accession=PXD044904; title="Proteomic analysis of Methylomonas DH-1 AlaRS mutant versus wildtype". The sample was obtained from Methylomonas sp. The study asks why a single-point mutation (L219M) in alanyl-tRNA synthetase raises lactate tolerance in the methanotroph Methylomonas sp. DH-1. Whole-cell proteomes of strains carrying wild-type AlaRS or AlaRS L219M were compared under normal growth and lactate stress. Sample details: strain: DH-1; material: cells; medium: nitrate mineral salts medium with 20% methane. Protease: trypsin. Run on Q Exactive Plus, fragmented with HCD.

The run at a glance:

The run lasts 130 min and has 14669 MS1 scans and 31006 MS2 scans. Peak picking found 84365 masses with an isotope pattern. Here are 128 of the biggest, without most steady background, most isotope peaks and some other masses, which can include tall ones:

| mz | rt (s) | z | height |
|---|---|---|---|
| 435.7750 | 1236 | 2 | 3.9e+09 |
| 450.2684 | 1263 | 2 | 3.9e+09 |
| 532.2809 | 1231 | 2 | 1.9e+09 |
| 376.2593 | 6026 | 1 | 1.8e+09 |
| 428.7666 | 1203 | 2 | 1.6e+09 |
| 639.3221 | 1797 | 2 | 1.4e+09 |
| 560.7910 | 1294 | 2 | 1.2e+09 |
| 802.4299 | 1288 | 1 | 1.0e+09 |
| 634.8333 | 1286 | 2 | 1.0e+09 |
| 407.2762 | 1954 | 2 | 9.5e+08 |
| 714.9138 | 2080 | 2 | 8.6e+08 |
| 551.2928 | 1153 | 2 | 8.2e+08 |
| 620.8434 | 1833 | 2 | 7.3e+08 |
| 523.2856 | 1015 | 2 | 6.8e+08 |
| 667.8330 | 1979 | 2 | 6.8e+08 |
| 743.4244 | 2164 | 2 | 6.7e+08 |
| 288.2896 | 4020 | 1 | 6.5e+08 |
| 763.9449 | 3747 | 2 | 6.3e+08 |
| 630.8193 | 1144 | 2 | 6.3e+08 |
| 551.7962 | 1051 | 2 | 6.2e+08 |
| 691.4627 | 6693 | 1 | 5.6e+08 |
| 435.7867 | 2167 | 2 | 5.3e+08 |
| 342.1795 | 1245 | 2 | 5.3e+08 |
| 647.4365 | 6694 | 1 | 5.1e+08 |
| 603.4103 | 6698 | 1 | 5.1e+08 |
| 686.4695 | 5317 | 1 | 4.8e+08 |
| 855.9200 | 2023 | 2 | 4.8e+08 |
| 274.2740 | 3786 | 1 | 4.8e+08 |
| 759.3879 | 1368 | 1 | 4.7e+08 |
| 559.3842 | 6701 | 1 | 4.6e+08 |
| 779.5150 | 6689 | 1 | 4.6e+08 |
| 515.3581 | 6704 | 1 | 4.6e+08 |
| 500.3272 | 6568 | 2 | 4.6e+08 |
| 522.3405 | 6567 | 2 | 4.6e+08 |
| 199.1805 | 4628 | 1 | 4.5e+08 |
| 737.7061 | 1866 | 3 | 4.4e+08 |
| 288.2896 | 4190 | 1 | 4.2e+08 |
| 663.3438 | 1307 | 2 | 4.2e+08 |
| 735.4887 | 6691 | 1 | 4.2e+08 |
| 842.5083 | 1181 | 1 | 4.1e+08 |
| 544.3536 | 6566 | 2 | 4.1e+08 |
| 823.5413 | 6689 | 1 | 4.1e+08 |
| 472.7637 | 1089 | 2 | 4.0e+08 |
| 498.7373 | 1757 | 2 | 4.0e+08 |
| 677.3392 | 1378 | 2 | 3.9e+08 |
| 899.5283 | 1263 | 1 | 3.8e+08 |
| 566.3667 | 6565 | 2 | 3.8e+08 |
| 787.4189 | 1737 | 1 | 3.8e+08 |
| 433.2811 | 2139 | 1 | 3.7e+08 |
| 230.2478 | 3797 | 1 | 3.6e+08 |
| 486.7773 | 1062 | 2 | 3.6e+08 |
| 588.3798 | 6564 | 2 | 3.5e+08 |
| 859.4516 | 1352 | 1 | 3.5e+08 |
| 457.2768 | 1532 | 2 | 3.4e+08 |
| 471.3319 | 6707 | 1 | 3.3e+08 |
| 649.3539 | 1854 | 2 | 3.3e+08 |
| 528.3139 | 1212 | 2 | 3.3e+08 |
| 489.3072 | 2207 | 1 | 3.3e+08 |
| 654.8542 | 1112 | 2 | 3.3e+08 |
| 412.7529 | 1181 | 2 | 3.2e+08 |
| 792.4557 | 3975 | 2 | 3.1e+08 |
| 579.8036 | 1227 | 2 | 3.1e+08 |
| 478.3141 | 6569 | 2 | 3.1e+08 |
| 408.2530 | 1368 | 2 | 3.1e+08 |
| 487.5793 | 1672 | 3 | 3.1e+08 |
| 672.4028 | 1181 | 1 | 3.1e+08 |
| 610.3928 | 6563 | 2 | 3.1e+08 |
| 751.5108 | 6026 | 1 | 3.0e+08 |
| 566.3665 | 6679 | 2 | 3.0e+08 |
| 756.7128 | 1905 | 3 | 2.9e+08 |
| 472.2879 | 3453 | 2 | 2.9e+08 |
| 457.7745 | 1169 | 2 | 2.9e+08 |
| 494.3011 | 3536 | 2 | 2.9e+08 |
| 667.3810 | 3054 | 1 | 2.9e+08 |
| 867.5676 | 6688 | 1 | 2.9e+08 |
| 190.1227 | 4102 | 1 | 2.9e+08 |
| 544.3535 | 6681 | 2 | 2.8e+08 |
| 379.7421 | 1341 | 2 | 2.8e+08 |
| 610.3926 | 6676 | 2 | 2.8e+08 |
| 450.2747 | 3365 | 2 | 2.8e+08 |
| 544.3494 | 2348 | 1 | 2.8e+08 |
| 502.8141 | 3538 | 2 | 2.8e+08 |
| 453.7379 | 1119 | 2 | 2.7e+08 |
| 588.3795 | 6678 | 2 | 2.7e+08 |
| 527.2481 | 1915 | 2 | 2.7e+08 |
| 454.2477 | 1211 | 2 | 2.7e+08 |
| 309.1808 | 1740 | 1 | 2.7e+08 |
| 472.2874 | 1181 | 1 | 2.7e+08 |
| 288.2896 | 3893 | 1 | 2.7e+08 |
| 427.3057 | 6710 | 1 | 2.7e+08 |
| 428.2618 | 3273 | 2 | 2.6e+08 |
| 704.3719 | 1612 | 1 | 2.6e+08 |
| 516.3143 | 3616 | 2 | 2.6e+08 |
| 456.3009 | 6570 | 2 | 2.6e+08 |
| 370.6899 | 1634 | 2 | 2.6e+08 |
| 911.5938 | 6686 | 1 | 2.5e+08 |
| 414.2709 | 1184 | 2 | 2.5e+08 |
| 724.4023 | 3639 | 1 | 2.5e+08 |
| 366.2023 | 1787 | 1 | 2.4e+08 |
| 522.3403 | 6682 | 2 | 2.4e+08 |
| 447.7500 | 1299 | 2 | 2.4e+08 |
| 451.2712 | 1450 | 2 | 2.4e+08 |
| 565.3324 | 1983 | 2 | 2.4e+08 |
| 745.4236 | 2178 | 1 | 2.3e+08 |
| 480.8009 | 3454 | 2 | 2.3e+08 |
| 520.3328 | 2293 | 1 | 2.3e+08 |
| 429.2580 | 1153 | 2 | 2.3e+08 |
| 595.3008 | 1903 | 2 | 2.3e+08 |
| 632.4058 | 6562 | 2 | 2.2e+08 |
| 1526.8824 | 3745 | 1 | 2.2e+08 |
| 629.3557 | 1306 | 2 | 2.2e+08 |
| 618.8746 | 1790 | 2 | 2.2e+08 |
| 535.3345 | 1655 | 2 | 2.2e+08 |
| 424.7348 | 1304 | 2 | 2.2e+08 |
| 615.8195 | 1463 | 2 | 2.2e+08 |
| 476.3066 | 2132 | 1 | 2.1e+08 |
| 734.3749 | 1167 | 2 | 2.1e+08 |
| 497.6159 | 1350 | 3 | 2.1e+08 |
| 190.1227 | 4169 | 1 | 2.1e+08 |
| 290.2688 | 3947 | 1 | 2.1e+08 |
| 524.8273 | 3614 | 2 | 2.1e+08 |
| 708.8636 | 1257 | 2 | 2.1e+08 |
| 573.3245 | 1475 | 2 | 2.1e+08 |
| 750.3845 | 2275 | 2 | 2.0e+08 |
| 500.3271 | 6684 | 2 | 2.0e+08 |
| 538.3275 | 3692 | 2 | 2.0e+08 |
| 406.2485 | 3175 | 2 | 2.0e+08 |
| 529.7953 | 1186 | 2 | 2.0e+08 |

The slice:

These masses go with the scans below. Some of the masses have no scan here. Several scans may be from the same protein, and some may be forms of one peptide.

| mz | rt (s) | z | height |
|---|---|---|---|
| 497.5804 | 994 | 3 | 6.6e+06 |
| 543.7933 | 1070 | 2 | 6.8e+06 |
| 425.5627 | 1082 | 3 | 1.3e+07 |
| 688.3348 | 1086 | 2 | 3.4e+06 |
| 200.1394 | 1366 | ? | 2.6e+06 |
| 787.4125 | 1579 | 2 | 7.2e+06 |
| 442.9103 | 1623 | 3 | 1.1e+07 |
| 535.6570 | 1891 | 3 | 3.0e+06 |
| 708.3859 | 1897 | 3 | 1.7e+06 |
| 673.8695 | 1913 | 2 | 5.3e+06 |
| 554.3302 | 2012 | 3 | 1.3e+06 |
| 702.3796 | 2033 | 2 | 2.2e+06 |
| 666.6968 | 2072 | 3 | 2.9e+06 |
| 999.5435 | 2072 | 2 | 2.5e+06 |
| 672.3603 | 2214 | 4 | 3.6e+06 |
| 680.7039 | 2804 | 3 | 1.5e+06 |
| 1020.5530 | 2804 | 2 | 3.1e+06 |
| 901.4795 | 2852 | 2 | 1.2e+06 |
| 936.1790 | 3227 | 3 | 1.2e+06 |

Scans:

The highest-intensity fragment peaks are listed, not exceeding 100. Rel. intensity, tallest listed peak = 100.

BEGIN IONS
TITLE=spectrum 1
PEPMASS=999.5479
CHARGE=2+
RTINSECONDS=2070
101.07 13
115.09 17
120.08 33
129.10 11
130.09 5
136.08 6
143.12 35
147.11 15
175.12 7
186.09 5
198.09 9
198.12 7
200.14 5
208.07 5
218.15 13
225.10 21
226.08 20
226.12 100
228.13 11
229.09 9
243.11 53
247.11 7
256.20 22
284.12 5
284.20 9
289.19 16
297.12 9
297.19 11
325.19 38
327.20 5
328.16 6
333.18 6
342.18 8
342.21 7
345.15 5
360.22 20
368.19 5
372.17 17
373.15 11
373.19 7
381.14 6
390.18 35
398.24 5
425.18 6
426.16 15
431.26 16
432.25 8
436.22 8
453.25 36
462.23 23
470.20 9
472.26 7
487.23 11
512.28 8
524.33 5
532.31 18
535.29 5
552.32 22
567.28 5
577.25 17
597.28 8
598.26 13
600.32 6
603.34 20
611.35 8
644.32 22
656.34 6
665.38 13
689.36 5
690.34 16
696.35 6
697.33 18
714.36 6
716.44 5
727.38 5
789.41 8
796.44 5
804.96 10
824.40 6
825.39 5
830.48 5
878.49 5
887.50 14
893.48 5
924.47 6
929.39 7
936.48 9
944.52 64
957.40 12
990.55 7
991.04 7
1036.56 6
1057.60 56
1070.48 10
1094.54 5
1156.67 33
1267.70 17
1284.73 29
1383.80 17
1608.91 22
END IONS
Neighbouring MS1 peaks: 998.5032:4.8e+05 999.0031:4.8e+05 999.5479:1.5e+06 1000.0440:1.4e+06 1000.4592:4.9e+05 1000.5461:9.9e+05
Peptide call: QNFPQVQVIGGNIATAAAAK
Conf.: highly likely
Peak assignments:
| m/z | ion |
|---|---|
| 226.12 | internal PQ |
| 944.52 | y(11) |
| 1057.60 | y(12) |
| 243.11 | b(2) |
| 325.19 | internal PQV |
| 453.25 | internal PQVQ |
| 390.18 | b(3) |
| 120.08 | immonium F |
| 1156.67 | y(13) |
| 1284.73 | y(14) |
| 1608.91 | y(17) |
| 552.32 | internal PQVQV |
| 225.10 | b(2)-H2O |
| 226.08 | b(2)-NH3 |
| 360.22 | y(4) |
| 603.34 | y(7) |
| 532.31 | y(6) |
| 697.33 | b(6)-NH3 |
| 1267.70 | y(14)-NH3 |
| 1383.80 | y(15) |
| 372.17 | b(3)-H2O |
| 431.26 | y(5) |
| 289.19 | y(3) |
| 147.11 | y(1) |
| 887.50 | y(10) |
| 598.26 | b(5)-NH3 |
| 218.15 | y(2) |
| 101.07 | a(1) |
| 487.23 | b(4) |
| 228.13 | internal QV |
| 129.10 | y(1)-H2O |
| 804.96 | y(17)(2+) |
| 229.09 | internal GGN |
| 470.20 | b(4)-NH3 |
| 597.28 | b(5)-H2O |
| 342.18 | internal IGGN |
| 198.12 | internal PQ-CO |
| 342.21 | y(4)-H2O |
| 472.26 | internal FPQV |
| 991.04 | precursor-NH3(2+) |
| 696.35 | b(6)-H2O |
| 824.40 | b(7)-H2O |
| 924.47 | b(8)-NH3 |
| 1036.56 | b(9)-H2O |
| 714.36 | b(6) |
| 327.20 | internal VQV |
| 796.44 | y(17)-NH3(2+) |
| 716.44 | y(8) |
| 398.24 | internal QVIG |
| 130.09 | y(1)-NH3 |
| 200.14 | y(2)-H2O |
| 878.49 | y(18)(2+) |
| 825.39 | b(7)-NH3 |
| 830.48 | y(9) |

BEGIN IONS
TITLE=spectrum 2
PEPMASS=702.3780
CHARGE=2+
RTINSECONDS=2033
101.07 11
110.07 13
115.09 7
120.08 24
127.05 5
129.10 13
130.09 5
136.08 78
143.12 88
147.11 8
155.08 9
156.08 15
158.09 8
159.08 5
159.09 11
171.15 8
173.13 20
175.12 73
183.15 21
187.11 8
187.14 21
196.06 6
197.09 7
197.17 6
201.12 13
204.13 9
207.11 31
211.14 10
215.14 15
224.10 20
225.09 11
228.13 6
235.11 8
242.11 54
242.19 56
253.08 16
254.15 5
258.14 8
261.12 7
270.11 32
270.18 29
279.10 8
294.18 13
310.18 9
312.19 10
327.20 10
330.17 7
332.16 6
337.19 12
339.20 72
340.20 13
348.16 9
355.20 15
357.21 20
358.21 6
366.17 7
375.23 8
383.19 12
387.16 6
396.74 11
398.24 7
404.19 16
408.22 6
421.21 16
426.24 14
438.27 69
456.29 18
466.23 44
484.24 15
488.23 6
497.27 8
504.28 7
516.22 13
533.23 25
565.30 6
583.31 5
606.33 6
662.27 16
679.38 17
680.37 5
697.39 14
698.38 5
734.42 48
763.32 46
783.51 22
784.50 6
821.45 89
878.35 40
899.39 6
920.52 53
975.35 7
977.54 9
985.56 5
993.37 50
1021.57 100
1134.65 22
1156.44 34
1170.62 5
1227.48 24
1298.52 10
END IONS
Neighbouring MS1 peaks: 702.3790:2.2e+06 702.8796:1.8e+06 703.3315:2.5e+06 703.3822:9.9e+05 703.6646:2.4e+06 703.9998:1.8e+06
Peptide call: [Carbamidomethyl]-DPITVSPYVTVR
Conf.: about even
Lower-ranked matches: D[Carbamidomethyl]PITVSPYVTVR - less likely
Peak assignments (best match):
| m/z | ion |
|---|---|
| 1021.57 | y(9) |
| 821.45 | y(7) |
| 136.08 | immonium Y |
| 175.12 | y(1) |
| 242.11 | a(2) |
| 920.52 | y(8) |
| 734.42 | y(6) |
| 466.23 | b(4)-H2O |
| 270.11 | b(2) |
| 1134.65 | y(10) |
| 355.20 | a(3) |
| 484.24 | b(4) |
| 294.18 | internal PIT-H2O |
| 383.19 | b(3) |
| 312.19 | internal PIT |
| 348.16 | internal SPY |
| 375.23 | y(3) |
| 158.09 | y(1)-NH3 |
| 565.30 | b(5)-H2O |
| 358.21 | y(3)-NH3 |
| 583.31 | b(5) |

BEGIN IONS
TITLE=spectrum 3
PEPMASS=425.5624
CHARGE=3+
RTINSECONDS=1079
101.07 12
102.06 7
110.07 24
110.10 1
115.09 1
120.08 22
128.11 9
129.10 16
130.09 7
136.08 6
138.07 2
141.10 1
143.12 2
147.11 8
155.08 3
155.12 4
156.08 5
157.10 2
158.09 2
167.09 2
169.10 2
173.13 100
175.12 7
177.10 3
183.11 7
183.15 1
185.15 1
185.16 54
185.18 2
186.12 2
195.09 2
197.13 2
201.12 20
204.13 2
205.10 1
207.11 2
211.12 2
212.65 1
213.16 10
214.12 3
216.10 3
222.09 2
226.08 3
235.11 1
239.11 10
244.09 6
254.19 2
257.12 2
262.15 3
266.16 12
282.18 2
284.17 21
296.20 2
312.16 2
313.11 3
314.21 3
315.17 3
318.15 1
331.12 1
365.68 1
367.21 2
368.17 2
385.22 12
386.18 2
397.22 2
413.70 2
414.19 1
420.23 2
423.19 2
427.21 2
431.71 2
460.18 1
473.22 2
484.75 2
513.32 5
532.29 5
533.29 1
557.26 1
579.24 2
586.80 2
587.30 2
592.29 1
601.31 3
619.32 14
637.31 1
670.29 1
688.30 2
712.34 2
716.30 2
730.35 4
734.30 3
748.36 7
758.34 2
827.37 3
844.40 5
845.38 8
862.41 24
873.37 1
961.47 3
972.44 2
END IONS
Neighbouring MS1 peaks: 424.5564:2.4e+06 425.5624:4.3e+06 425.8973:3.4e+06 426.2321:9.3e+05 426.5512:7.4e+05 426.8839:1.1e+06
Peptide call: LVTVNESFTHK
Conf.: almost certain
Peak assignments:
| m/z | ion |
|---|---|
| 173.13 | internal VT-CO |
| 185.16 | a(2) |
| 110.07 | immonium H |
| 862.41 | y(7) |
| 120.08 | immonium F |
| 284.17 | y(2) |
| 201.12 | internal VT |
| 129.10 | y(1)-H2O |
| 619.32 | y(5) |
| 266.16 | y(2)-H2O |
| 385.22 | y(3) |
| 213.16 | b(2) |
| 239.11 | internal TH |
| 845.38 | y(7)-NH3 |
| 147.11 | y(1) |
| 183.11 | internal VT-H2O |
| 102.06 | immonium E |
| 130.09 | y(1)-NH3 |
| 748.36 | y(6) |
| 244.09 | internal NE |
| 532.29 | y(4) |
| 844.40 | y(7)-H2O |
| 730.35 | y(6)-H2O |
| 216.10 | internal NE-CO |
| 226.08 | internal NE-H2O |
| 601.31 | y(5)-H2O |
| 214.12 | internal VN |
| 314.21 | b(3) |
| 315.17 | internal TVN |
| 313.11 | internal NES-H2O |
| 961.47 | y(8) |
| 296.20 | b(3)-H2O |
| 207.11 | internal SF-CO |
| 367.21 | y(3)-H2O |
| 473.22 | internal SFTH |
| 186.12 | internal VN-CO |
| 431.71 | y(7)(2+) |
| 386.18 | internal FTH |
| 423.19 | y(7)-NH3(2+) |
| 368.17 | internal FTH-H2O |
| 211.12 | internal TH-CO |
| 331.12 | internal NES |
| 365.68 | y(6)-H2O(2+) |
| 235.11 | internal SF |

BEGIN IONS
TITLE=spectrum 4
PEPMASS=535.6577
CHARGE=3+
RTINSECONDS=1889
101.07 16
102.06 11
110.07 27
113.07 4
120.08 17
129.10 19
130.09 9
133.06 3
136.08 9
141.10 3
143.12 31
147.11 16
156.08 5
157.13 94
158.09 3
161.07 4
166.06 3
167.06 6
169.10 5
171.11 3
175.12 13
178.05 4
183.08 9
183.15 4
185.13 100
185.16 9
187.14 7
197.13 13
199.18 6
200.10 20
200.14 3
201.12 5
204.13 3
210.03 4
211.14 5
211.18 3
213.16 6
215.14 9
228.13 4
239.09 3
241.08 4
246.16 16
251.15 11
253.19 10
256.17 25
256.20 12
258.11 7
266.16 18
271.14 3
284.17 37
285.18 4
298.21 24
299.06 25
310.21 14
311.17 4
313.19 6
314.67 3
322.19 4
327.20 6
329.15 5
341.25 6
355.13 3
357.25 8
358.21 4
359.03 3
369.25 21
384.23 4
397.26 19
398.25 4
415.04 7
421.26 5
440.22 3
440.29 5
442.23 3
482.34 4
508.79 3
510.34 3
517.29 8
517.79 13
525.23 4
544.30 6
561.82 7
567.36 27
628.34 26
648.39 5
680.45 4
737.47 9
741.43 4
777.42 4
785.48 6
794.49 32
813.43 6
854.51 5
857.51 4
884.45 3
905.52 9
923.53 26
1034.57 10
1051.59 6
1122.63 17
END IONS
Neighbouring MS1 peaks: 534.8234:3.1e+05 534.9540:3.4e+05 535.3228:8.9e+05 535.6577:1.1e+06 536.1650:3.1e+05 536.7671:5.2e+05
Peptide call: LAIAIAQEGGIGIIHK picked at isotope +1
Conf.: almost certain
Peak assignments:
| m/z | ion |
|---|---|
| 185.13 | b(2) |
| 157.13 | a(2) |
| 284.17 | y(2) |
| 794.49 | y(8) |
| 143.12 | internal GI-CO |
| 567.36 | y(5) |
| 110.07 | immonium H |
| 923.53 | y(9) |
| 256.17 | internal AIA |
| 298.21 | b(3) |
| 369.25 | b(4) |
| 200.10 | internal AQ |
| 129.10 | y(1)-H2O |
| 397.26 | y(3) |
| 266.16 | y(2)-H2O |
| 1122.63 | y(11) |
| 147.11 | y(1) |
| 101.07 | immonium Q |
| 517.79 | y(10)-NH3(2+) |
| 251.15 | internal IH |
| 102.06 | immonium E |
| 1034.57 | y(10)-NH3 |
| 737.47 | y(7) |
| 905.52 | y(9)-H2O |
| 130.09 | y(1)-NH3 |
| 517.29 | y(10)-H2O(2+) |
| 561.82 | y(11)(2+) |
| 258.11 | internal QE |
| 313.19 | internal IAQ |
| 341.25 | a(4) |
| 1051.59 | y(10) |
| 421.26 | internal GIIH |
| 329.15 | internal AQE |
| 680.45 | y(6) |
| 482.34 | b(5) |
| 228.13 | internal GGI |
| 510.34 | y(4) |
| 171.11 | internal GI |
| 442.23 | internal IAQE |

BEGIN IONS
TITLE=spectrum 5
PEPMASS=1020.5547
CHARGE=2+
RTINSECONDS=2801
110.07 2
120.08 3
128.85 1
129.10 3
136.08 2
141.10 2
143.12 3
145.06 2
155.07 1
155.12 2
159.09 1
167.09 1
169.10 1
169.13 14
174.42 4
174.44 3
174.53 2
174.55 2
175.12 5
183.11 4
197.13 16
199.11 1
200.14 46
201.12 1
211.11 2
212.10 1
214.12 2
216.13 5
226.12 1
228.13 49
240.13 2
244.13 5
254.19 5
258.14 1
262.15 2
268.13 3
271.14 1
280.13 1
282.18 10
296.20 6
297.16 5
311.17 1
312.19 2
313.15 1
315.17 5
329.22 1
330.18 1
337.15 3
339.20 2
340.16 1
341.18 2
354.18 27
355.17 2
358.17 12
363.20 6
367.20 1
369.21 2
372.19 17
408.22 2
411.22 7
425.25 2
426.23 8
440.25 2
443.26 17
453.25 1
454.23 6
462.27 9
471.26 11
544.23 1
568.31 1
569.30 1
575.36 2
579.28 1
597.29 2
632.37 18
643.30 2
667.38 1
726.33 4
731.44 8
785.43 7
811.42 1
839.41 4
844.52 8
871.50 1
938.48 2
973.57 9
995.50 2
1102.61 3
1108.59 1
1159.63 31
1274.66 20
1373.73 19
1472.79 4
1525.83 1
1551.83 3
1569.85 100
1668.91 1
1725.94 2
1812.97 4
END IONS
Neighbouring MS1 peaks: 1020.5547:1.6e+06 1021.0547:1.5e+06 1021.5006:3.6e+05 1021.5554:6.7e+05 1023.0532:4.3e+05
Peptide call: NISGVPVVDGEELVGIVTSR
Conf.: almost certain
Peak assignments:
| m/z | ion |
|---|---|
| 1569.85 | y(15) |
| 228.13 | b(2) |
| 200.14 | a(2) |
| 1159.63 | y(11) |
| 354.18 | b(4)-H2O |
| 1274.66 | y(12) |
| 1373.73 | y(13) |
| 632.37 | y(6) |
| 372.19 | b(4) |
| 443.26 | a(5) |
| 197.13 | internal VP |
| 169.13 | internal VP-CO |
| 471.26 | b(5) |
| 462.27 | y(4) |
| 973.57 | y(9) |
| 731.44 | y(7) |
| 844.52 | y(8) |
| 411.22 | internal PVVD |
| 785.43 | y(15)(2+) |
| 363.20 | y(3) |
| 296.20 | internal VPV |
| 454.23 | b(5)-NH3 |
| 297.16 | b(3)-H2O |
| 244.13 | internal SGV |
| 315.17 | b(3) |
| 175.12 | y(1) |
| 1812.97 | y(18) |
| 183.11 | internal IS-H2O |
| 1472.79 | y(14) |
| 1551.83 | y(15)-H2O |
| 1102.61 | y(10) |
| 1725.94 | y(17) |
| 262.15 | y(2) |
| 575.36 | y(5) |
| 145.06 | internal SG |
| 597.29 | internal PVVDGE |
| 240.13 | internal ISG-H2O |
| 211.11 | b(2)-NH3 |
| 341.18 | internal SGVP |
| 201.12 | internal IS |
| 568.31 | b(6) |
| 453.25 | b(5)-H2O |
| 258.14 | internal ISG |
| 226.12 | internal SGV-H2O |
| 667.38 | b(7) |
| 1668.91 | y(16) |

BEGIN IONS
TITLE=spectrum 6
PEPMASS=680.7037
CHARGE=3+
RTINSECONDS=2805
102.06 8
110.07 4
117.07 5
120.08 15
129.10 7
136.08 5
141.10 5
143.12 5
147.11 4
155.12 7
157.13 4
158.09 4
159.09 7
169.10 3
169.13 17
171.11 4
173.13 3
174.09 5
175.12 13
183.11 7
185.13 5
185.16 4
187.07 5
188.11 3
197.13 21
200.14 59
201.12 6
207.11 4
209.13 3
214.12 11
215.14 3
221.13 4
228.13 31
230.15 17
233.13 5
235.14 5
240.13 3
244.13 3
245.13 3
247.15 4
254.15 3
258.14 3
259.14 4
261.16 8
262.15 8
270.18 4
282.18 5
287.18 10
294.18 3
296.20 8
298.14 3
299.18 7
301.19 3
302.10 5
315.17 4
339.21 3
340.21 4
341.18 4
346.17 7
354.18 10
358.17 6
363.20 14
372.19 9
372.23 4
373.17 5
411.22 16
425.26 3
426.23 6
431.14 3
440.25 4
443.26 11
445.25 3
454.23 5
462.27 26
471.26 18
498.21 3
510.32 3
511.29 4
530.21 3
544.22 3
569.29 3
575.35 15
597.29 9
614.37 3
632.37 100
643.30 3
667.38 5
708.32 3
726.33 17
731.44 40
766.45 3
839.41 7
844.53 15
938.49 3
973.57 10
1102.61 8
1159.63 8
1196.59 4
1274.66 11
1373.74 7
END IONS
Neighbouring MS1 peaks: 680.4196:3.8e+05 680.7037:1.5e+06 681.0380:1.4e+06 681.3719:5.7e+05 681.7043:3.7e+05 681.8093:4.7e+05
The same neutral mass as scan 5, at another charge and at about the same time. The peaks in common include scan 5's y(6), y(7), y(8), y(9), y(10), y(11), y(12) and y(13).
Peptide call: NISGVPVVDGEELVGIVTSR
Conf.: almost certain
Peak assignments:
| m/z | ion |
|---|---|
| 632.37 | y(6) |
| 200.14 | a(2) |
| 731.44 | y(7) |
| 228.13 | b(2) |
| 462.27 | y(4) |
| 197.13 | internal VP |
| 471.26 | b(5) |
| 169.13 | internal VP-CO |
| 411.22 | internal PVVD |
| 575.35 | y(5) |
| 844.53 | y(8) |
| 363.20 | y(3) |
| 175.12 | y(1) |
| 1274.66 | y(12) |
| 443.26 | a(5) |
| 354.18 | b(4)-H2O |
| 287.18 | a(3) |
| 973.57 | y(9) |
| 372.19 | b(4) |
| 597.29 | internal PVVDGE |
| 1159.63 | y(11) |
| 102.06 | immonium E |
| 296.20 | internal VPV |
| 262.15 | y(2) |
| 1102.61 | y(10) |
| 183.11 | internal IS-H2O |
| 1373.74 | y(13) |
| 346.17 | y(3)-NH3 |
| 201.12 | internal IS |
| 454.23 | b(5)-NH3 |
| 187.07 | internal GE |
| 143.12 | internal GI-CO |
| 302.10 | internal DGE |
| 667.38 | b(7) |
| 341.18 | internal SGVP |
| 158.09 | y(1)-NH3 |
| 1196.59 | b(12) |
| 270.18 | internal LVG |
| 171.11 | internal GI |
| 315.17 | b(3) |
| 244.13 | internal SGV |
| 298.14 | b(3)-NH3 |
| 245.13 | y(2)-NH3 |
| 938.49 | b(10) |
| 258.14 | internal ISG |
| 431.14 | internal DGEE |
| 766.45 | b(8) |
| 173.13 | internal IS-CO |
| 240.13 | internal ISG-H2O |
| 614.37 | y(6)-H2O |

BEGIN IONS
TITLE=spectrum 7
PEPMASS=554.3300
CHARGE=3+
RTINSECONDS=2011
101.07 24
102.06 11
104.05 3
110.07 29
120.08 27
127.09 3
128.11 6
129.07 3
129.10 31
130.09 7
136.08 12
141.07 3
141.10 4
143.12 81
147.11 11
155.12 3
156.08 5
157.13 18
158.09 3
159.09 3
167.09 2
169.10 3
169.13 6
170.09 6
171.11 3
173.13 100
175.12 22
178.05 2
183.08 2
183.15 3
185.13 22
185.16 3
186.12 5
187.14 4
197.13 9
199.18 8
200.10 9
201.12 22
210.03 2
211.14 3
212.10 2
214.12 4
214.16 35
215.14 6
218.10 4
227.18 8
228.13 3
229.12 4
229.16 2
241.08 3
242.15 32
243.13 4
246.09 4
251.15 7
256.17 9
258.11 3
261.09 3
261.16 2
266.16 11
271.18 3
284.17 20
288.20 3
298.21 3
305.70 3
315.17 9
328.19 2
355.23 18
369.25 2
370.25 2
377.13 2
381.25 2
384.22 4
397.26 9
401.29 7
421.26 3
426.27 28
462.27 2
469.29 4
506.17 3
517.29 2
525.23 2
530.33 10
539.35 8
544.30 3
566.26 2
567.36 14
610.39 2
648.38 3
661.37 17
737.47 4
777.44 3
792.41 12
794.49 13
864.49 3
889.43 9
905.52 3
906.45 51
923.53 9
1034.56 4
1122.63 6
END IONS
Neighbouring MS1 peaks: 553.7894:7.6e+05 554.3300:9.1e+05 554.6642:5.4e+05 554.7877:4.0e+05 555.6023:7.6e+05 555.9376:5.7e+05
Peptide call: [Carbamidomethyl]-LAIAIAQEGGIGIIHK
Conf.: highly likely
Peak assignments:
| m/z | ion |
|---|---|
| 143.12 | a(1) |
| 214.16 | a(2) |
| 242.15 | b(2) |
| 129.10 | y(1)-H2O |
| 110.07 | immonium H |
| 426.27 | b(4) |
| 101.07 | immonium Q |
| 284.17 | y(2) |
| 355.23 | b(3) |
| 567.36 | y(5) |
| 794.49 | y(8) |
| 266.16 | y(2)-H2O |
| 147.11 | y(1) |
| 102.06 | immonium E |
| 256.17 | internal AIA |
| 923.53 | y(9) |
| 397.26 | y(3) |
| 539.35 | b(5) |
| 130.09 | y(1)-NH3 |
| 1122.63 | y(11) |
| 1034.56 | y(10)-NH3 |
| 737.47 | y(7) |
| 384.22 | internal AIAQ |
| 905.52 | y(9)-H2O |
| 298.21 | internal IAI |
| 171.11 | b(1) |
| 421.26 | internal GIIH |
| 228.13 | internal GGI |
| 462.27 | y(9)(2+) |
| 610.39 | b(6) |
| 369.25 | internal AIAI |

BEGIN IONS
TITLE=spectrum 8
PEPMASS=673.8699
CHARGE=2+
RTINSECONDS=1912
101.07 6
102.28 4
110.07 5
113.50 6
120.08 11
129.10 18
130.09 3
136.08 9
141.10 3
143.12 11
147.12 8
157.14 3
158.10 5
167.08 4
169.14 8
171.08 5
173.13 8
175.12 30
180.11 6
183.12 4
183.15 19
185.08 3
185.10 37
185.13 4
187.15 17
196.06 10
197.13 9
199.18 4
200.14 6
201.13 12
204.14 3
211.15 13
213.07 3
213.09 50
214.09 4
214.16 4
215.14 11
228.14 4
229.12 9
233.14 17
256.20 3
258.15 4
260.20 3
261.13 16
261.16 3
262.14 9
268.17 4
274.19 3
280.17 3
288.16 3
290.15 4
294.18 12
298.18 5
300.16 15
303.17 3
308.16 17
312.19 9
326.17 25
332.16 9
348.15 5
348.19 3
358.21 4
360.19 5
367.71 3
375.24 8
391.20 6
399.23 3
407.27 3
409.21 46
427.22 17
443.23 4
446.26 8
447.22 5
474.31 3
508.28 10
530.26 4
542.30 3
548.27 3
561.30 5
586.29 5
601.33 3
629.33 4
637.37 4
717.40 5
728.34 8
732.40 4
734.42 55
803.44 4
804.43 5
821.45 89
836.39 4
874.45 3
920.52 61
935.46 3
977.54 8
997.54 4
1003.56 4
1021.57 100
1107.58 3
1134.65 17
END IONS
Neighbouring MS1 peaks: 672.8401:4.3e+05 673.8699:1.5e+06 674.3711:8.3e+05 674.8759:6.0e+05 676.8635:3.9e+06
Peptide call: DPITVSPYVTVR
Conf.: almost certain
Peak assignments:
| m/z | ion |
|---|---|
| 1021.57 | y(9) |
| 821.45 | y(7) |
| 920.52 | y(8) |
| 734.42 | y(6) |
| 213.09 | b(2) |
| 409.21 | b(4)-H2O |
| 185.10 | a(2) |
| 175.12 | y(1) |
| 326.17 | b(3) |
| 427.22 | b(4) |
| 308.16 | b(3)-H2O |
| 1134.65 | y(10) |
| 294.18 | internal PIT-H2O |
| 508.28 | b(5)-H2O |
| 136.08 | immonium Y |
| 312.19 | internal PIT |
| 375.24 | y(3) |
| 447.22 | internal VSPY |
| 804.43 | y(7)-NH3 |
| 360.19 | internal PYV |
| 717.40 | y(6)-NH3 |
| 158.10 | y(1)-NH3 |
| 1003.56 | y(9)-H2O |
| 358.21 | y(3)-NH3 |
| 803.44 | y(7)-H2O |
| 637.37 | y(5) |
| 474.31 | y(4) |
| 274.19 | y(2) |
| 288.16 | internal TVS |
| 367.71 | y(6)(2+) |
| 399.23 | a(4) |

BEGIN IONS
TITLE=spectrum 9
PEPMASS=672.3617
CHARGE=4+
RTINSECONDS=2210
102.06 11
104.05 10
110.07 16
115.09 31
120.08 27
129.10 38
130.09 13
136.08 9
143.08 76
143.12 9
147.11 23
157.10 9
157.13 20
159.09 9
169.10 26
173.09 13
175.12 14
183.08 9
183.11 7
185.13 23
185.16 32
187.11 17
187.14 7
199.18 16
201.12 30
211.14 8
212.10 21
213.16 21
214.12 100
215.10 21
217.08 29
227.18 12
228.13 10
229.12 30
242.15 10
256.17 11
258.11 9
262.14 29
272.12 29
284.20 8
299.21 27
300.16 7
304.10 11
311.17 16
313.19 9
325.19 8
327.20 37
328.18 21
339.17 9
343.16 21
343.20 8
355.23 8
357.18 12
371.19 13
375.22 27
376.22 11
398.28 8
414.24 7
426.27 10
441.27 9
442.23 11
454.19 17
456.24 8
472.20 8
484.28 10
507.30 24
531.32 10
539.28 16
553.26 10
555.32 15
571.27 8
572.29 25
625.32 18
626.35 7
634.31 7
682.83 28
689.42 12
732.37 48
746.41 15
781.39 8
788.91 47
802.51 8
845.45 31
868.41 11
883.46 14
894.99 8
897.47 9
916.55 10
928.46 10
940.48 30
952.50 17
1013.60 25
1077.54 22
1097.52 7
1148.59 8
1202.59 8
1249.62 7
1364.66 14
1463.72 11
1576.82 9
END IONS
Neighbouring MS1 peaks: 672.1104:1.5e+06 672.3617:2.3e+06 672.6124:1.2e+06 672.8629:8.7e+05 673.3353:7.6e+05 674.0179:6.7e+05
Peptide call: AAALVEAGVDVIIVDTAHGHSQGVLDK picked at isotope +1
Conf.: almost certain
Peak assignments:
| m/z | ion |
|---|---|
| 214.12 | b(3) |
| 143.08 | b(2) |
| 732.37 | y(14)(2+) |
| 788.91 | y(15)(2+) |
| 129.10 | y(1)-H2O |
| 327.20 | b(4) |
| 185.16 | internal LV-CO |
| 845.45 | y(16)(2+) |
| 115.09 | a(2) |
| 201.12 | internal VE-CO |
| 940.48 | y(9) |
| 229.12 | internal VE |
| 272.12 | internal GVD |
| 217.08 | internal DT |
| 262.14 | y(2) |
| 682.83 | y(13)(2+) |
| 299.21 | a(4) |
| 375.22 | y(3) |
| 147.11 | y(1) |
| 185.13 | internal AL |
| 1077.54 | y(10) |
| 213.16 | internal LV |
| 215.10 | internal VD |
| 328.18 | internal DVI |
| 343.16 | internal AGVD |
| 157.13 | internal AL-CO |
| 625.32 | y(12)(2+) |
| 187.11 | internal VD-CO |
| 952.50 | y(18)(2+) |
| 199.18 | internal II-CO |
| 539.28 | y(10)(2+) |
| 110.07 | immonium H |
| 746.41 | y(7) |
| 555.32 | b(6) |
| 1364.66 | y(13) |
| 883.46 | y(8) |
| 371.19 | internal GVDV |
| 130.09 | y(1)-NH3 |
| 173.09 | internal TA |
| 227.18 | internal II |
| 357.18 | internal VEAG |
| 256.17 | internal AAL |
| 1463.72 | y(14) |
| 102.06 | immonium E |
| 426.27 | b(5) |
| 228.13 | internal AGV |
| 157.10 | internal GV |
| 441.27 | internal DVII |
| 897.47 | b(10) |
| 1576.82 | y(15) |
| 258.11 | internal EAG |
| 894.99 | y(17)(2+) |
| 1148.59 | y(11) |
| 355.23 | internal AALV |
| 284.20 | internal ALV |
| 398.28 | a(5) |
| 626.35 | b(7) |
| 1249.62 | y(12) |
| 300.16 | internal VEA |

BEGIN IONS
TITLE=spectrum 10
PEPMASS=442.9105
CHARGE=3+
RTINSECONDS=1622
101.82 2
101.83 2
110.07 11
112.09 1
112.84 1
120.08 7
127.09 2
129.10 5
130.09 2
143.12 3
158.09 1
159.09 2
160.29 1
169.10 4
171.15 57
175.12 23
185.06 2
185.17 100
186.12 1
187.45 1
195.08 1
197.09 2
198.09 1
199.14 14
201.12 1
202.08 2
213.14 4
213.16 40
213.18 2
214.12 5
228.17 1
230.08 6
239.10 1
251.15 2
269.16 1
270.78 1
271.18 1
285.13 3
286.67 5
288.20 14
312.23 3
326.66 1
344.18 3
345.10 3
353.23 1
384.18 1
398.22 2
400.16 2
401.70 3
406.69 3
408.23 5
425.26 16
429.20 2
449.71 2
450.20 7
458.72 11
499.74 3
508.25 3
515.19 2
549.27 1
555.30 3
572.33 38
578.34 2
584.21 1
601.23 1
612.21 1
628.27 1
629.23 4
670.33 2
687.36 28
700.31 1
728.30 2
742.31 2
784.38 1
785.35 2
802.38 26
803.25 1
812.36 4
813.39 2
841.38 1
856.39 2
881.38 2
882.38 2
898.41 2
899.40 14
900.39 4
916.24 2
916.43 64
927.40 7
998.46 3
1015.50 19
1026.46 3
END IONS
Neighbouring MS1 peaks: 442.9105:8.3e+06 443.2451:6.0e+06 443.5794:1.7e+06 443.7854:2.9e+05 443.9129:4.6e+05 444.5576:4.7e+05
Peptide call: VLVVNDDFHLR
Conf.: almost certain
Peak assignments:
| m/z | ion |
|---|---|
| 185.17 | a(2) |
| 916.43 | y(7) |
| 171.15 | internal VV-CO |
| 213.16 | b(2) |
| 572.33 | y(4) |
| 687.36 | y(5) |
| 802.38 | y(6) |
| 175.12 | y(1) |
| 1015.50 | y(8) |
| 425.26 | y(3) |
| 199.14 | internal VV |
| 288.20 | y(2) |
| 899.40 | y(7)-NH3 |
| 110.07 | immonium H |
| 458.72 | y(7)(2+) |
| 120.08 | immonium F |
| 450.20 | y(7)-NH3(2+) |
| 230.08 | internal ND |
| 408.23 | y(3)-NH3 |
| 214.12 | internal VN |
| 286.67 | y(4)(2+) |
| 213.14 | y(3)(2+) |
| 285.13 | internal FH |
| 508.25 | y(8)(2+) |
| 401.70 | y(6)(2+) |
| 555.30 | y(4)-NH3 |
| 344.18 | y(5)(2+) |
| 499.74 | y(8)-NH3(2+) |
| 345.10 | internal NDD |
| 312.23 | b(3) |
| 785.35 | y(6)-NH3 |
| 251.15 | internal HL |
| 202.08 | internal ND-CO |
| 670.33 | y(5)-NH3 |
| 400.16 | internal DFH |
| 449.71 | y(7)-H2O(2+) |
| 398.22 | internal FHL |
| 271.18 | y(2)-NH3 |
| 186.12 | internal VN-CO |
| 158.09 | y(1)-NH3 |
| 549.27 | y(9)-NH3(2+) |
| 112.09 | immonium R-NH3 |
| 784.38 | y(6)-H2O |

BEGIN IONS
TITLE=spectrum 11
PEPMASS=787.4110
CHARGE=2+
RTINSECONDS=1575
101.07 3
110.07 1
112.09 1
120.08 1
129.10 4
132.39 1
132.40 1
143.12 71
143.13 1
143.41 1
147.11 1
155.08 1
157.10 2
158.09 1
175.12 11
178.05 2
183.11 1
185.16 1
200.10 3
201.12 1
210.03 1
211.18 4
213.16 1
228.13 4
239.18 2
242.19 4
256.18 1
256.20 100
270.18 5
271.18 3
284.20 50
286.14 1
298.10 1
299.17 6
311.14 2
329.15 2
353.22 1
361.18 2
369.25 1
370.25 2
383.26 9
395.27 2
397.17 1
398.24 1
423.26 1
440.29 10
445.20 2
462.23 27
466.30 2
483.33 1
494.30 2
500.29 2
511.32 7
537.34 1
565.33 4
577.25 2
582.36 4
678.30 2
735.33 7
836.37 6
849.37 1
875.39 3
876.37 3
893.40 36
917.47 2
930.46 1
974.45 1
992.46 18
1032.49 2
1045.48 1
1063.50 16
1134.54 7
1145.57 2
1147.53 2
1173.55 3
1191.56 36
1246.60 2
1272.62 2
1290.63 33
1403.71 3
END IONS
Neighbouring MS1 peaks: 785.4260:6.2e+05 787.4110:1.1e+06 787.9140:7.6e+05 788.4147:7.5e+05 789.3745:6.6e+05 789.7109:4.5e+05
Peptide call: [Carbamidomethyl]-LLVGAAVGTGTDTGER
Conf.: more likely than not
Peak assignments:
| m/z | ion |
|---|---|
| 256.20 | a(2) |
| 143.12 | a(1) |
| 284.20 | b(2) |
| 893.40 | y(9) |
| 1191.56 | y(13) |
| 1290.63 | y(14) |
| 462.23 | y(4) |
| 992.46 | y(10) |
| 1063.50 | y(11) |
| 175.12 | y(1) |
| 440.29 | b(4) |
| 383.26 | b(3) |
| 511.32 | b(5) |
| 735.33 | y(7) |
| 1134.54 | y(12) |
| 836.37 | y(8) |
| 299.17 | internal VGAA |
| 270.18 | internal LVG |
| 582.36 | b(6) |
| 129.10 | internal VG-CO |
| 228.13 | internal VGA |
| 875.39 | y(9)-H2O |
| 876.37 | y(9)-NH3 |
| 1403.71 | y(15) |
| 1173.55 | y(13)-H2O |
| 200.10 | internal GAA |
| 1272.62 | y(14)-H2O |
| 361.18 | y(3) |
| 678.30 | y(6) |
| 577.25 | y(5) |
| 445.20 | y(4)-NH3 |
| 157.10 | internal VG |
| 1045.48 | y(11)-H2O |
| 974.45 | y(10)-H2O |
| 185.16 | internal LV-CO |
| 483.33 | a(5) |
| 213.16 | internal LV |
| 158.09 | y(1)-NH3 |
| 112.09 | immonium R-NH3 |

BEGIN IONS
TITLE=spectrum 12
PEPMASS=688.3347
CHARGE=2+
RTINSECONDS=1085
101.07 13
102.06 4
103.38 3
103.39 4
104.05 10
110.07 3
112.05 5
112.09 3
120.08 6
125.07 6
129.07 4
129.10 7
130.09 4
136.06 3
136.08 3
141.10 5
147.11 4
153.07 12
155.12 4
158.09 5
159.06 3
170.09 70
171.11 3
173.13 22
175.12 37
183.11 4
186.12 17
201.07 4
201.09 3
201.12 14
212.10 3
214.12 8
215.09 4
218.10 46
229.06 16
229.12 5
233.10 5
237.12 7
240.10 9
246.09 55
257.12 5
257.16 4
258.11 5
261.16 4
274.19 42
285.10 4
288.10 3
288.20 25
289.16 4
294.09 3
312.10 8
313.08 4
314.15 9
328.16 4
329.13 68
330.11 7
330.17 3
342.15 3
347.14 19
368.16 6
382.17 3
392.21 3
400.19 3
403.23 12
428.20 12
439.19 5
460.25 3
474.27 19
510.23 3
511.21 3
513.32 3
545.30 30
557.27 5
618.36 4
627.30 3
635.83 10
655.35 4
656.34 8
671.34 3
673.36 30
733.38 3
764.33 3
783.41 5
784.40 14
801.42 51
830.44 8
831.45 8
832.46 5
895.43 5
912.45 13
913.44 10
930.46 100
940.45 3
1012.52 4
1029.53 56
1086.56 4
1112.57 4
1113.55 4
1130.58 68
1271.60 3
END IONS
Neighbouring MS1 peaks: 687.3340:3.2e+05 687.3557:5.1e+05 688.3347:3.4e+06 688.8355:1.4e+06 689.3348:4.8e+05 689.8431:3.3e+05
Peptide call: NMTVEQQAAEVR
Conf.: almost certain
Peak assignments:
| m/z | ion |
|---|---|
| 930.46 | y(8) |
| 1130.58 | y(10) |
| 329.13 | b(3)-H2O |
| 1029.53 | y(9) |
| 246.09 | b(2) |
| 801.42 | y(7) |
| 218.10 | a(2) |
| 274.19 | y(2) |
| 175.12 | y(1) |
| 673.36 | y(6) |
| 545.30 | y(5) |
| 173.13 | internal TV-CO |
| 474.27 | y(4) |
| 347.14 | b(3) |
| 229.06 | b(2)-NH3 |
| 201.12 | internal TV |
| 784.40 | y(7)-NH3 |
| 101.07 | immonium Q |
| 912.45 | y(8)-H2O |
| 403.23 | y(3) |
| 428.20 | b(4)-H2O |
| 913.44 | y(8)-NH3 |
| 104.05 | immonium M |
| 240.10 | internal EQ-H2O |
| 656.34 | y(6)-NH3 |
| 330.11 | b(3)-NH3 |
| 258.11 | internal EQ |
| 158.09 | y(1)-NH3 |
| 783.41 | y(7)-H2O |
| 229.12 | internal VE |
| 257.12 | internal QQ |
| 233.10 | internal MT |
| 1113.55 | y(10)-NH3 |
| 328.16 | internal QQA |
| 1112.57 | y(10)-H2O |
| 257.16 | y(2)-NH3 |
| 183.11 | internal TV-H2O |
| 102.06 | immonium E |
| 655.35 | y(6)-H2O |
| 215.09 | internal MT-H2O |
| 201.09 | internal AE |
| 112.09 | immonium R-NH3 |
| 330.17 | internal TVE |
| 392.21 | y(7)-H2O(2+) |

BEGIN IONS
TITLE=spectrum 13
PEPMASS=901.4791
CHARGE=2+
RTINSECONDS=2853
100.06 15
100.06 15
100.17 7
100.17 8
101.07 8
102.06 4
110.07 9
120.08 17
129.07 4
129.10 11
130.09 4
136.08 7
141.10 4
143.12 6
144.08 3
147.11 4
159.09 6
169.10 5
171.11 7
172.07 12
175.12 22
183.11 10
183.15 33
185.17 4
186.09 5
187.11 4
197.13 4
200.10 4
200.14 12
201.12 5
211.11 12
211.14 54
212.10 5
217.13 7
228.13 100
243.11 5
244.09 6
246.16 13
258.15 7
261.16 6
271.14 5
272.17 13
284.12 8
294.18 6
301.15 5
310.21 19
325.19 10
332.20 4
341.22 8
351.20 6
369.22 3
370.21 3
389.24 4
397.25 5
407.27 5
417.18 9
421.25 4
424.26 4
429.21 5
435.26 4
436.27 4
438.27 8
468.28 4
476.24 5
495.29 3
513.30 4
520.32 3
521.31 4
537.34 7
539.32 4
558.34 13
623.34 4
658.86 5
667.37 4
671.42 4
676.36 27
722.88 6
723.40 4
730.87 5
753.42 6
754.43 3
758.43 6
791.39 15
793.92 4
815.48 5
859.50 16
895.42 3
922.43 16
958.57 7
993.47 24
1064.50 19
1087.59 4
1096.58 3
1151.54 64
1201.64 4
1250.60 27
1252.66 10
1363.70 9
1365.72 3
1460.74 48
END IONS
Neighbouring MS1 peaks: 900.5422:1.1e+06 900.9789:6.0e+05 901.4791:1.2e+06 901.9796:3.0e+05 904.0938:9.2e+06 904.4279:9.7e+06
Peptide call: LNIPLVSAAMDTVTEAR picked at isotope +1
Conf.: almost certain
Peak assignments:
| m/z | ion |
|---|---|
| 228.13 | b(2) |
| 1151.54 | y(11) |
| 211.14 | internal IP |
| 1460.74 | y(14) |
| 183.15 | internal IP-CO |
| 1250.60 | y(12) |
| 676.36 | y(6) |
| 993.47 | y(9) |
| 175.12 | y(1) |
| 310.21 | internal PLV |
| 1064.50 | y(10) |
| 922.43 | y(8) |
| 791.39 | y(7) |
| 246.16 | y(2) |
| 211.11 | b(2)-NH3 |
| 200.14 | a(2) |
| 325.19 | internal NIP |
| 183.11 | internal TV-H2O |
| 1363.70 | y(13) |
| 341.22 | b(3) |
| 438.27 | b(4) |
| 258.15 | internal VSA |
| 169.10 | internal VS-H2O |
| 201.12 | internal TV |
| 730.87 | y(14)(2+) |
| 397.25 | internal PLVS |
| 102.06 | immonium E |
| 187.11 | internal VS |
| 539.32 | internal PLVSAA |
| 421.25 | b(4)-NH3 |
| 468.28 | internal PLVSA |

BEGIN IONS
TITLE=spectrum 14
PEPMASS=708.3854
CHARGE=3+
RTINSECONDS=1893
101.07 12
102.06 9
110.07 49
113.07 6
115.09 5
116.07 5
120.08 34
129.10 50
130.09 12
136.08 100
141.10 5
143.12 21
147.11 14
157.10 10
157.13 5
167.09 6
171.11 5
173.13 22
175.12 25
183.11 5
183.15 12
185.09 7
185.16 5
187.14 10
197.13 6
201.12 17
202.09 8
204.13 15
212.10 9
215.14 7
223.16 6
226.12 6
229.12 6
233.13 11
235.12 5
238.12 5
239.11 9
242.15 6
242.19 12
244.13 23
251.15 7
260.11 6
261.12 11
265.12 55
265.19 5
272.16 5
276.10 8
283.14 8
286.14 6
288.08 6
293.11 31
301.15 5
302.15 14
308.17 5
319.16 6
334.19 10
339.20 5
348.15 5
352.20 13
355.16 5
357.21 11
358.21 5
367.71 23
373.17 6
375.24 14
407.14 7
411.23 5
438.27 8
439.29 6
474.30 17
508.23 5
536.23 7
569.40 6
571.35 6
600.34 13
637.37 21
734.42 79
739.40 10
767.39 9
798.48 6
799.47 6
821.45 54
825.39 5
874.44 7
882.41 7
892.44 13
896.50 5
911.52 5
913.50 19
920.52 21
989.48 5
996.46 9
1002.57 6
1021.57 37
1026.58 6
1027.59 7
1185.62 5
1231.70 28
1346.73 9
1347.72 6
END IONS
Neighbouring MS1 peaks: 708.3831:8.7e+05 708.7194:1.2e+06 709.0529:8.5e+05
Compared with scan 8, this peptide measures about 776.41 Da heavier. Recurring here: that scan's y(3), y(4), y(5), y(6), y(6)(2+), y(7), y(8) and y(9).
Peptide call: YESGVIKDPITVSPYVTVR
Conf.: almost certain
Peak assignments:
| m/z | ion |
|---|---|
| 136.08 | immonium Y |
| 734.42 | y(6) |
| 265.12 | a(2) |
| 821.45 | y(7) |
| 129.10 | internal GV-CO |
| 1021.57 | y(9) |
| 293.11 | b(2) |
| 1231.70 | y(11) |
| 175.12 | y(1) |
| 244.13 | internal KD |
| 367.71 | y(6)(2+) |
| 173.13 | internal TV-CO |
| 637.37 | y(5) |
| 920.52 | y(8) |
| 474.30 | y(4) |
| 201.12 | internal TV |
| 375.24 | y(3) |
| 892.44 | b(8) |
| 242.19 | internal IK |
| 357.21 | internal IKD |
| 233.13 | internal PY-CO |
| 261.12 | internal PY |
| 187.14 | internal IT-CO |
| 157.10 | internal GV |
| 102.06 | immonium E |
| 1346.73 | y(12) |
| 215.14 | internal IT |
| 874.44 | b(8)-H2O |
| 185.09 | internal SP |
| 536.23 | b(5) |
| 197.13 | internal IT-H2O |
| 373.17 | internal ESGV |
| 411.23 | y(7)(2+) |
| 348.15 | internal SPY |
| 183.11 | internal TV-H2O |
| 1185.62 | b(11)-H2O |
| 358.21 | y(3)-NH3 |

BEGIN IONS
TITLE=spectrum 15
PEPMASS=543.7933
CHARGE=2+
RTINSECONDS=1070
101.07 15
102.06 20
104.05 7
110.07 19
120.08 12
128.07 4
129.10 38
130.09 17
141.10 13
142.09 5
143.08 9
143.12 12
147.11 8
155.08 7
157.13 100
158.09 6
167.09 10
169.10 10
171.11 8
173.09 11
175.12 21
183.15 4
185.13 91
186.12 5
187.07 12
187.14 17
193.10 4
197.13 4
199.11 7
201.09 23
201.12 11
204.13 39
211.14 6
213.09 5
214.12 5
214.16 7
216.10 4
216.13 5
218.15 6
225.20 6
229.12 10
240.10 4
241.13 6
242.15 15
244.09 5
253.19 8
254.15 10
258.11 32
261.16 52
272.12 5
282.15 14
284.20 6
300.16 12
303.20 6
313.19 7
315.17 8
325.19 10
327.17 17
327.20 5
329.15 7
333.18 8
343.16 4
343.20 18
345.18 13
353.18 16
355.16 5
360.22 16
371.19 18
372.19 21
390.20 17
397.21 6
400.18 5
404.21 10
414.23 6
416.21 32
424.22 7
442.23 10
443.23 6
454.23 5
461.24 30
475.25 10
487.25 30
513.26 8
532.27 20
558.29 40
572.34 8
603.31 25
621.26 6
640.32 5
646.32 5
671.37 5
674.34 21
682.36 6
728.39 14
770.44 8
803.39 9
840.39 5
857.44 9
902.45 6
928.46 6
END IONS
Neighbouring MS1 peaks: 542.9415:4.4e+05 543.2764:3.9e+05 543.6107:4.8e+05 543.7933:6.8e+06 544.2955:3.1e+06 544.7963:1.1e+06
Peptide call: ALVEAGAD[Carbamidomethyl]GVK
Conf.: less likely
Lower-ranked matches: ALVEAGADGVK[Carbamidomethyl] - less likely
Peak assignments (best match):
| m/z | ion |
|---|---|
| 157.13 | a(2) |
| 185.13 | b(2) |
| 129.10 | y(1)-H2O |
| 258.11 | internal EAG |
| 603.31 | y(6) |
| 674.34 | y(7) |
| 102.06 | immonium E |
| 130.09 | y(1)-NH3 |
| 282.15 | internal VEA-H2O |
| 300.16 | internal VEA |
| 475.25 | y(4) |
| 803.39 | y(8) |
| 147.11 | y(1) |
| 329.15 | internal D[Carbamidomethyl]GV |
| 284.20 | b(3) |
| 902.45 | y(9) |
| 443.23 | y(9)-NH3(2+) |
| 303.20 | y(3) |
| 400.18 | internal AD[Carbamidomethyl]GV |
| 240.10 | internal EAG-H2O |

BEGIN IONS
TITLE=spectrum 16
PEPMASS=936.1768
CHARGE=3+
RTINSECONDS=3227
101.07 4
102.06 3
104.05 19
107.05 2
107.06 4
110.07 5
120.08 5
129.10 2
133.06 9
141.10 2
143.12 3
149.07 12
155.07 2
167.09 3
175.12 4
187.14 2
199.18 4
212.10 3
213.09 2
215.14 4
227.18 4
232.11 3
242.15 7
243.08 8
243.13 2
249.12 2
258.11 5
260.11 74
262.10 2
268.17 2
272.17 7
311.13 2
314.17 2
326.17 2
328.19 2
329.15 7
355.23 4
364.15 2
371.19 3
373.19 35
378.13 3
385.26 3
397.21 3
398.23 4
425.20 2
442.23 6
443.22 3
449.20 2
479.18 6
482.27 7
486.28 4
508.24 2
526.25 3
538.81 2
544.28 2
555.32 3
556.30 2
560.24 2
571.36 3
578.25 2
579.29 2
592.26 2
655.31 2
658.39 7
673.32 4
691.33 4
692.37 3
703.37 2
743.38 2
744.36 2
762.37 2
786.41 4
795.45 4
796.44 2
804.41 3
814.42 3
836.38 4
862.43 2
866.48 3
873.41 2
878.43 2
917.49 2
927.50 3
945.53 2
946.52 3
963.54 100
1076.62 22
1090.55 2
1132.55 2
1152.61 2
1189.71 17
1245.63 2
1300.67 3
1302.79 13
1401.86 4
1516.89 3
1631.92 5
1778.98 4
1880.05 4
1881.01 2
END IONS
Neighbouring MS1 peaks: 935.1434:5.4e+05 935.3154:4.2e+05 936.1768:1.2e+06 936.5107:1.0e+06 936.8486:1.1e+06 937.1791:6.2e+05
Peptide call: MQIIQEALTFDDVLLIPAHSSVLPR
Conf.: almost certain
Peak assignments:
| m/z | ion |
|---|---|
| 963.54 | y(9) |
| 260.11 | b(2) |
| 373.19 | b(3) |
| 1076.62 | y(10) |
| 104.05 | immonium M |
| 1189.71 | y(11) |
| 1302.79 | y(12) |
| 243.08 | b(2)-NH3 |
| 272.17 | y(2) |
| 242.15 | internal QI |
| 482.27 | y(9)(2+) |
| 329.15 | internal QEA |
| 658.39 | y(6) |
| 479.18 | internal TFDD |
| 442.23 | internal IQEA |
| 110.07 | immonium H |
| 120.08 | immonium F |
| 258.11 | internal QE |
| 1631.92 | y(15) |
| 227.18 | internal II |
| 101.07 | immonium Q |
| 1778.98 | y(16) |
| 199.18 | internal II-CO |
| 215.14 | internal LT |
| 486.28 | b(4) |
| 398.23 | y(7)(2+) |
| 795.45 | y(7) |
| 175.12 | y(1) |
| 1401.86 | y(13) |
| 355.23 | internal QII |
| 866.48 | y(8) |
| 371.19 | internal IQE |
| 385.26 | y(3) |
| 1516.89 | y(14) |
| 927.50 | b(8) |
| 946.52 | y(9)-NH3 |
| 443.22 | internal DDVL |
| 814.42 | b(7) |
| 571.36 | y(5) |
| 232.11 | a(2) |
| 378.13 | internal FDD |
| 102.06 | immonium E |
| 187.14 | internal LT-CO |
| 579.29 | internal PAHSSV |
| 945.53 | y(9)-H2O |
| 1152.61 | y(21)-NH3(2+) |
| 538.81 | y(10)(2+) |
| 364.15 | internal TFD |
| 314.17 | internal EAL |
| 743.38 | b(6) |
| 249.12 | internal TF |
| 311.13 | internal QEA-H2O |
| 328.19 | internal DVL |

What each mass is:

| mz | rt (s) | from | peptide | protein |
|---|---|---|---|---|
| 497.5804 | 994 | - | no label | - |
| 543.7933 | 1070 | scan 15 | ALVEAGAD[Carbamidomethyl]GVK (only a guess) | guaB, if the peptide is right |
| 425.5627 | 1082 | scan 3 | LVTVNESFTHK | guaB |
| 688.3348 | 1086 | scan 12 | NMTVEQQAAEVR | guaB |
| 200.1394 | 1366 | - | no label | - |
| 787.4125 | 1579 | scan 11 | [Carbamidomethyl]-LLVGAAVGTGTDTGER (uncertain) | guaB, if the peptide is right |
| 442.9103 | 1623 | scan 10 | VLVVNDDFHLR | guaB |
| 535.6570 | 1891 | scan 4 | LAIAIAQEGGIGIIHK picked at isotope +1 | guaB |
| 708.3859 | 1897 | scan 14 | YESGVIKDPITVSPYVTVR | guaB |
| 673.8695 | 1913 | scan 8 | DPITVSPYVTVR | guaB |
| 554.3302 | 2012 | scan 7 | [Carbamidomethyl]-LAIAIAQEGGIGIIHK | guaB |
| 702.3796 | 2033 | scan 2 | [Carbamidomethyl]-DPITVSPYVTVR (uncertain) | guaB, if the peptide is right |
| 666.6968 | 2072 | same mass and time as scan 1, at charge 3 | QNFPQVQVIGGNIATAAAAK | guaB |
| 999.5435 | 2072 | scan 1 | QNFPQVQVIGGNIATAAAAK | guaB |
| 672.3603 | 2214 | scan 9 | AAALVEAGVDVIIVDTAHGHSQGVLDK picked at isotope +1 | guaB |
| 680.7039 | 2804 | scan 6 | NISGVPVVDGEELVGIVTSR | guaB |
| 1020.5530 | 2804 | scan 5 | NISGVPVVDGEELVGIVTSR | guaB |
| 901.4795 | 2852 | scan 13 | LNIPLVSAAMDTVTEAR picked at isotope +1 | guaB |
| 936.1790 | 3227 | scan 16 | MQIIQEALTFDDVLLIPAHSSVLPR | guaB |

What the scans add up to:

- Scans 1, 3, 4, 5, 6, 7, 8, 9, 10, 12, 13, 14 and 16: 11 peptides of Inosine-5'-monophosphate dehydrogenase (guaB, A0A291IDT7, Methylomonas koyamae). These scans cover residues 1-25, 39-83, 88-106, 116-135, 157-167, 181-191, 232-258 and 264-283 of its 488 residues. Scans 2, 11 and 15 may belong here too.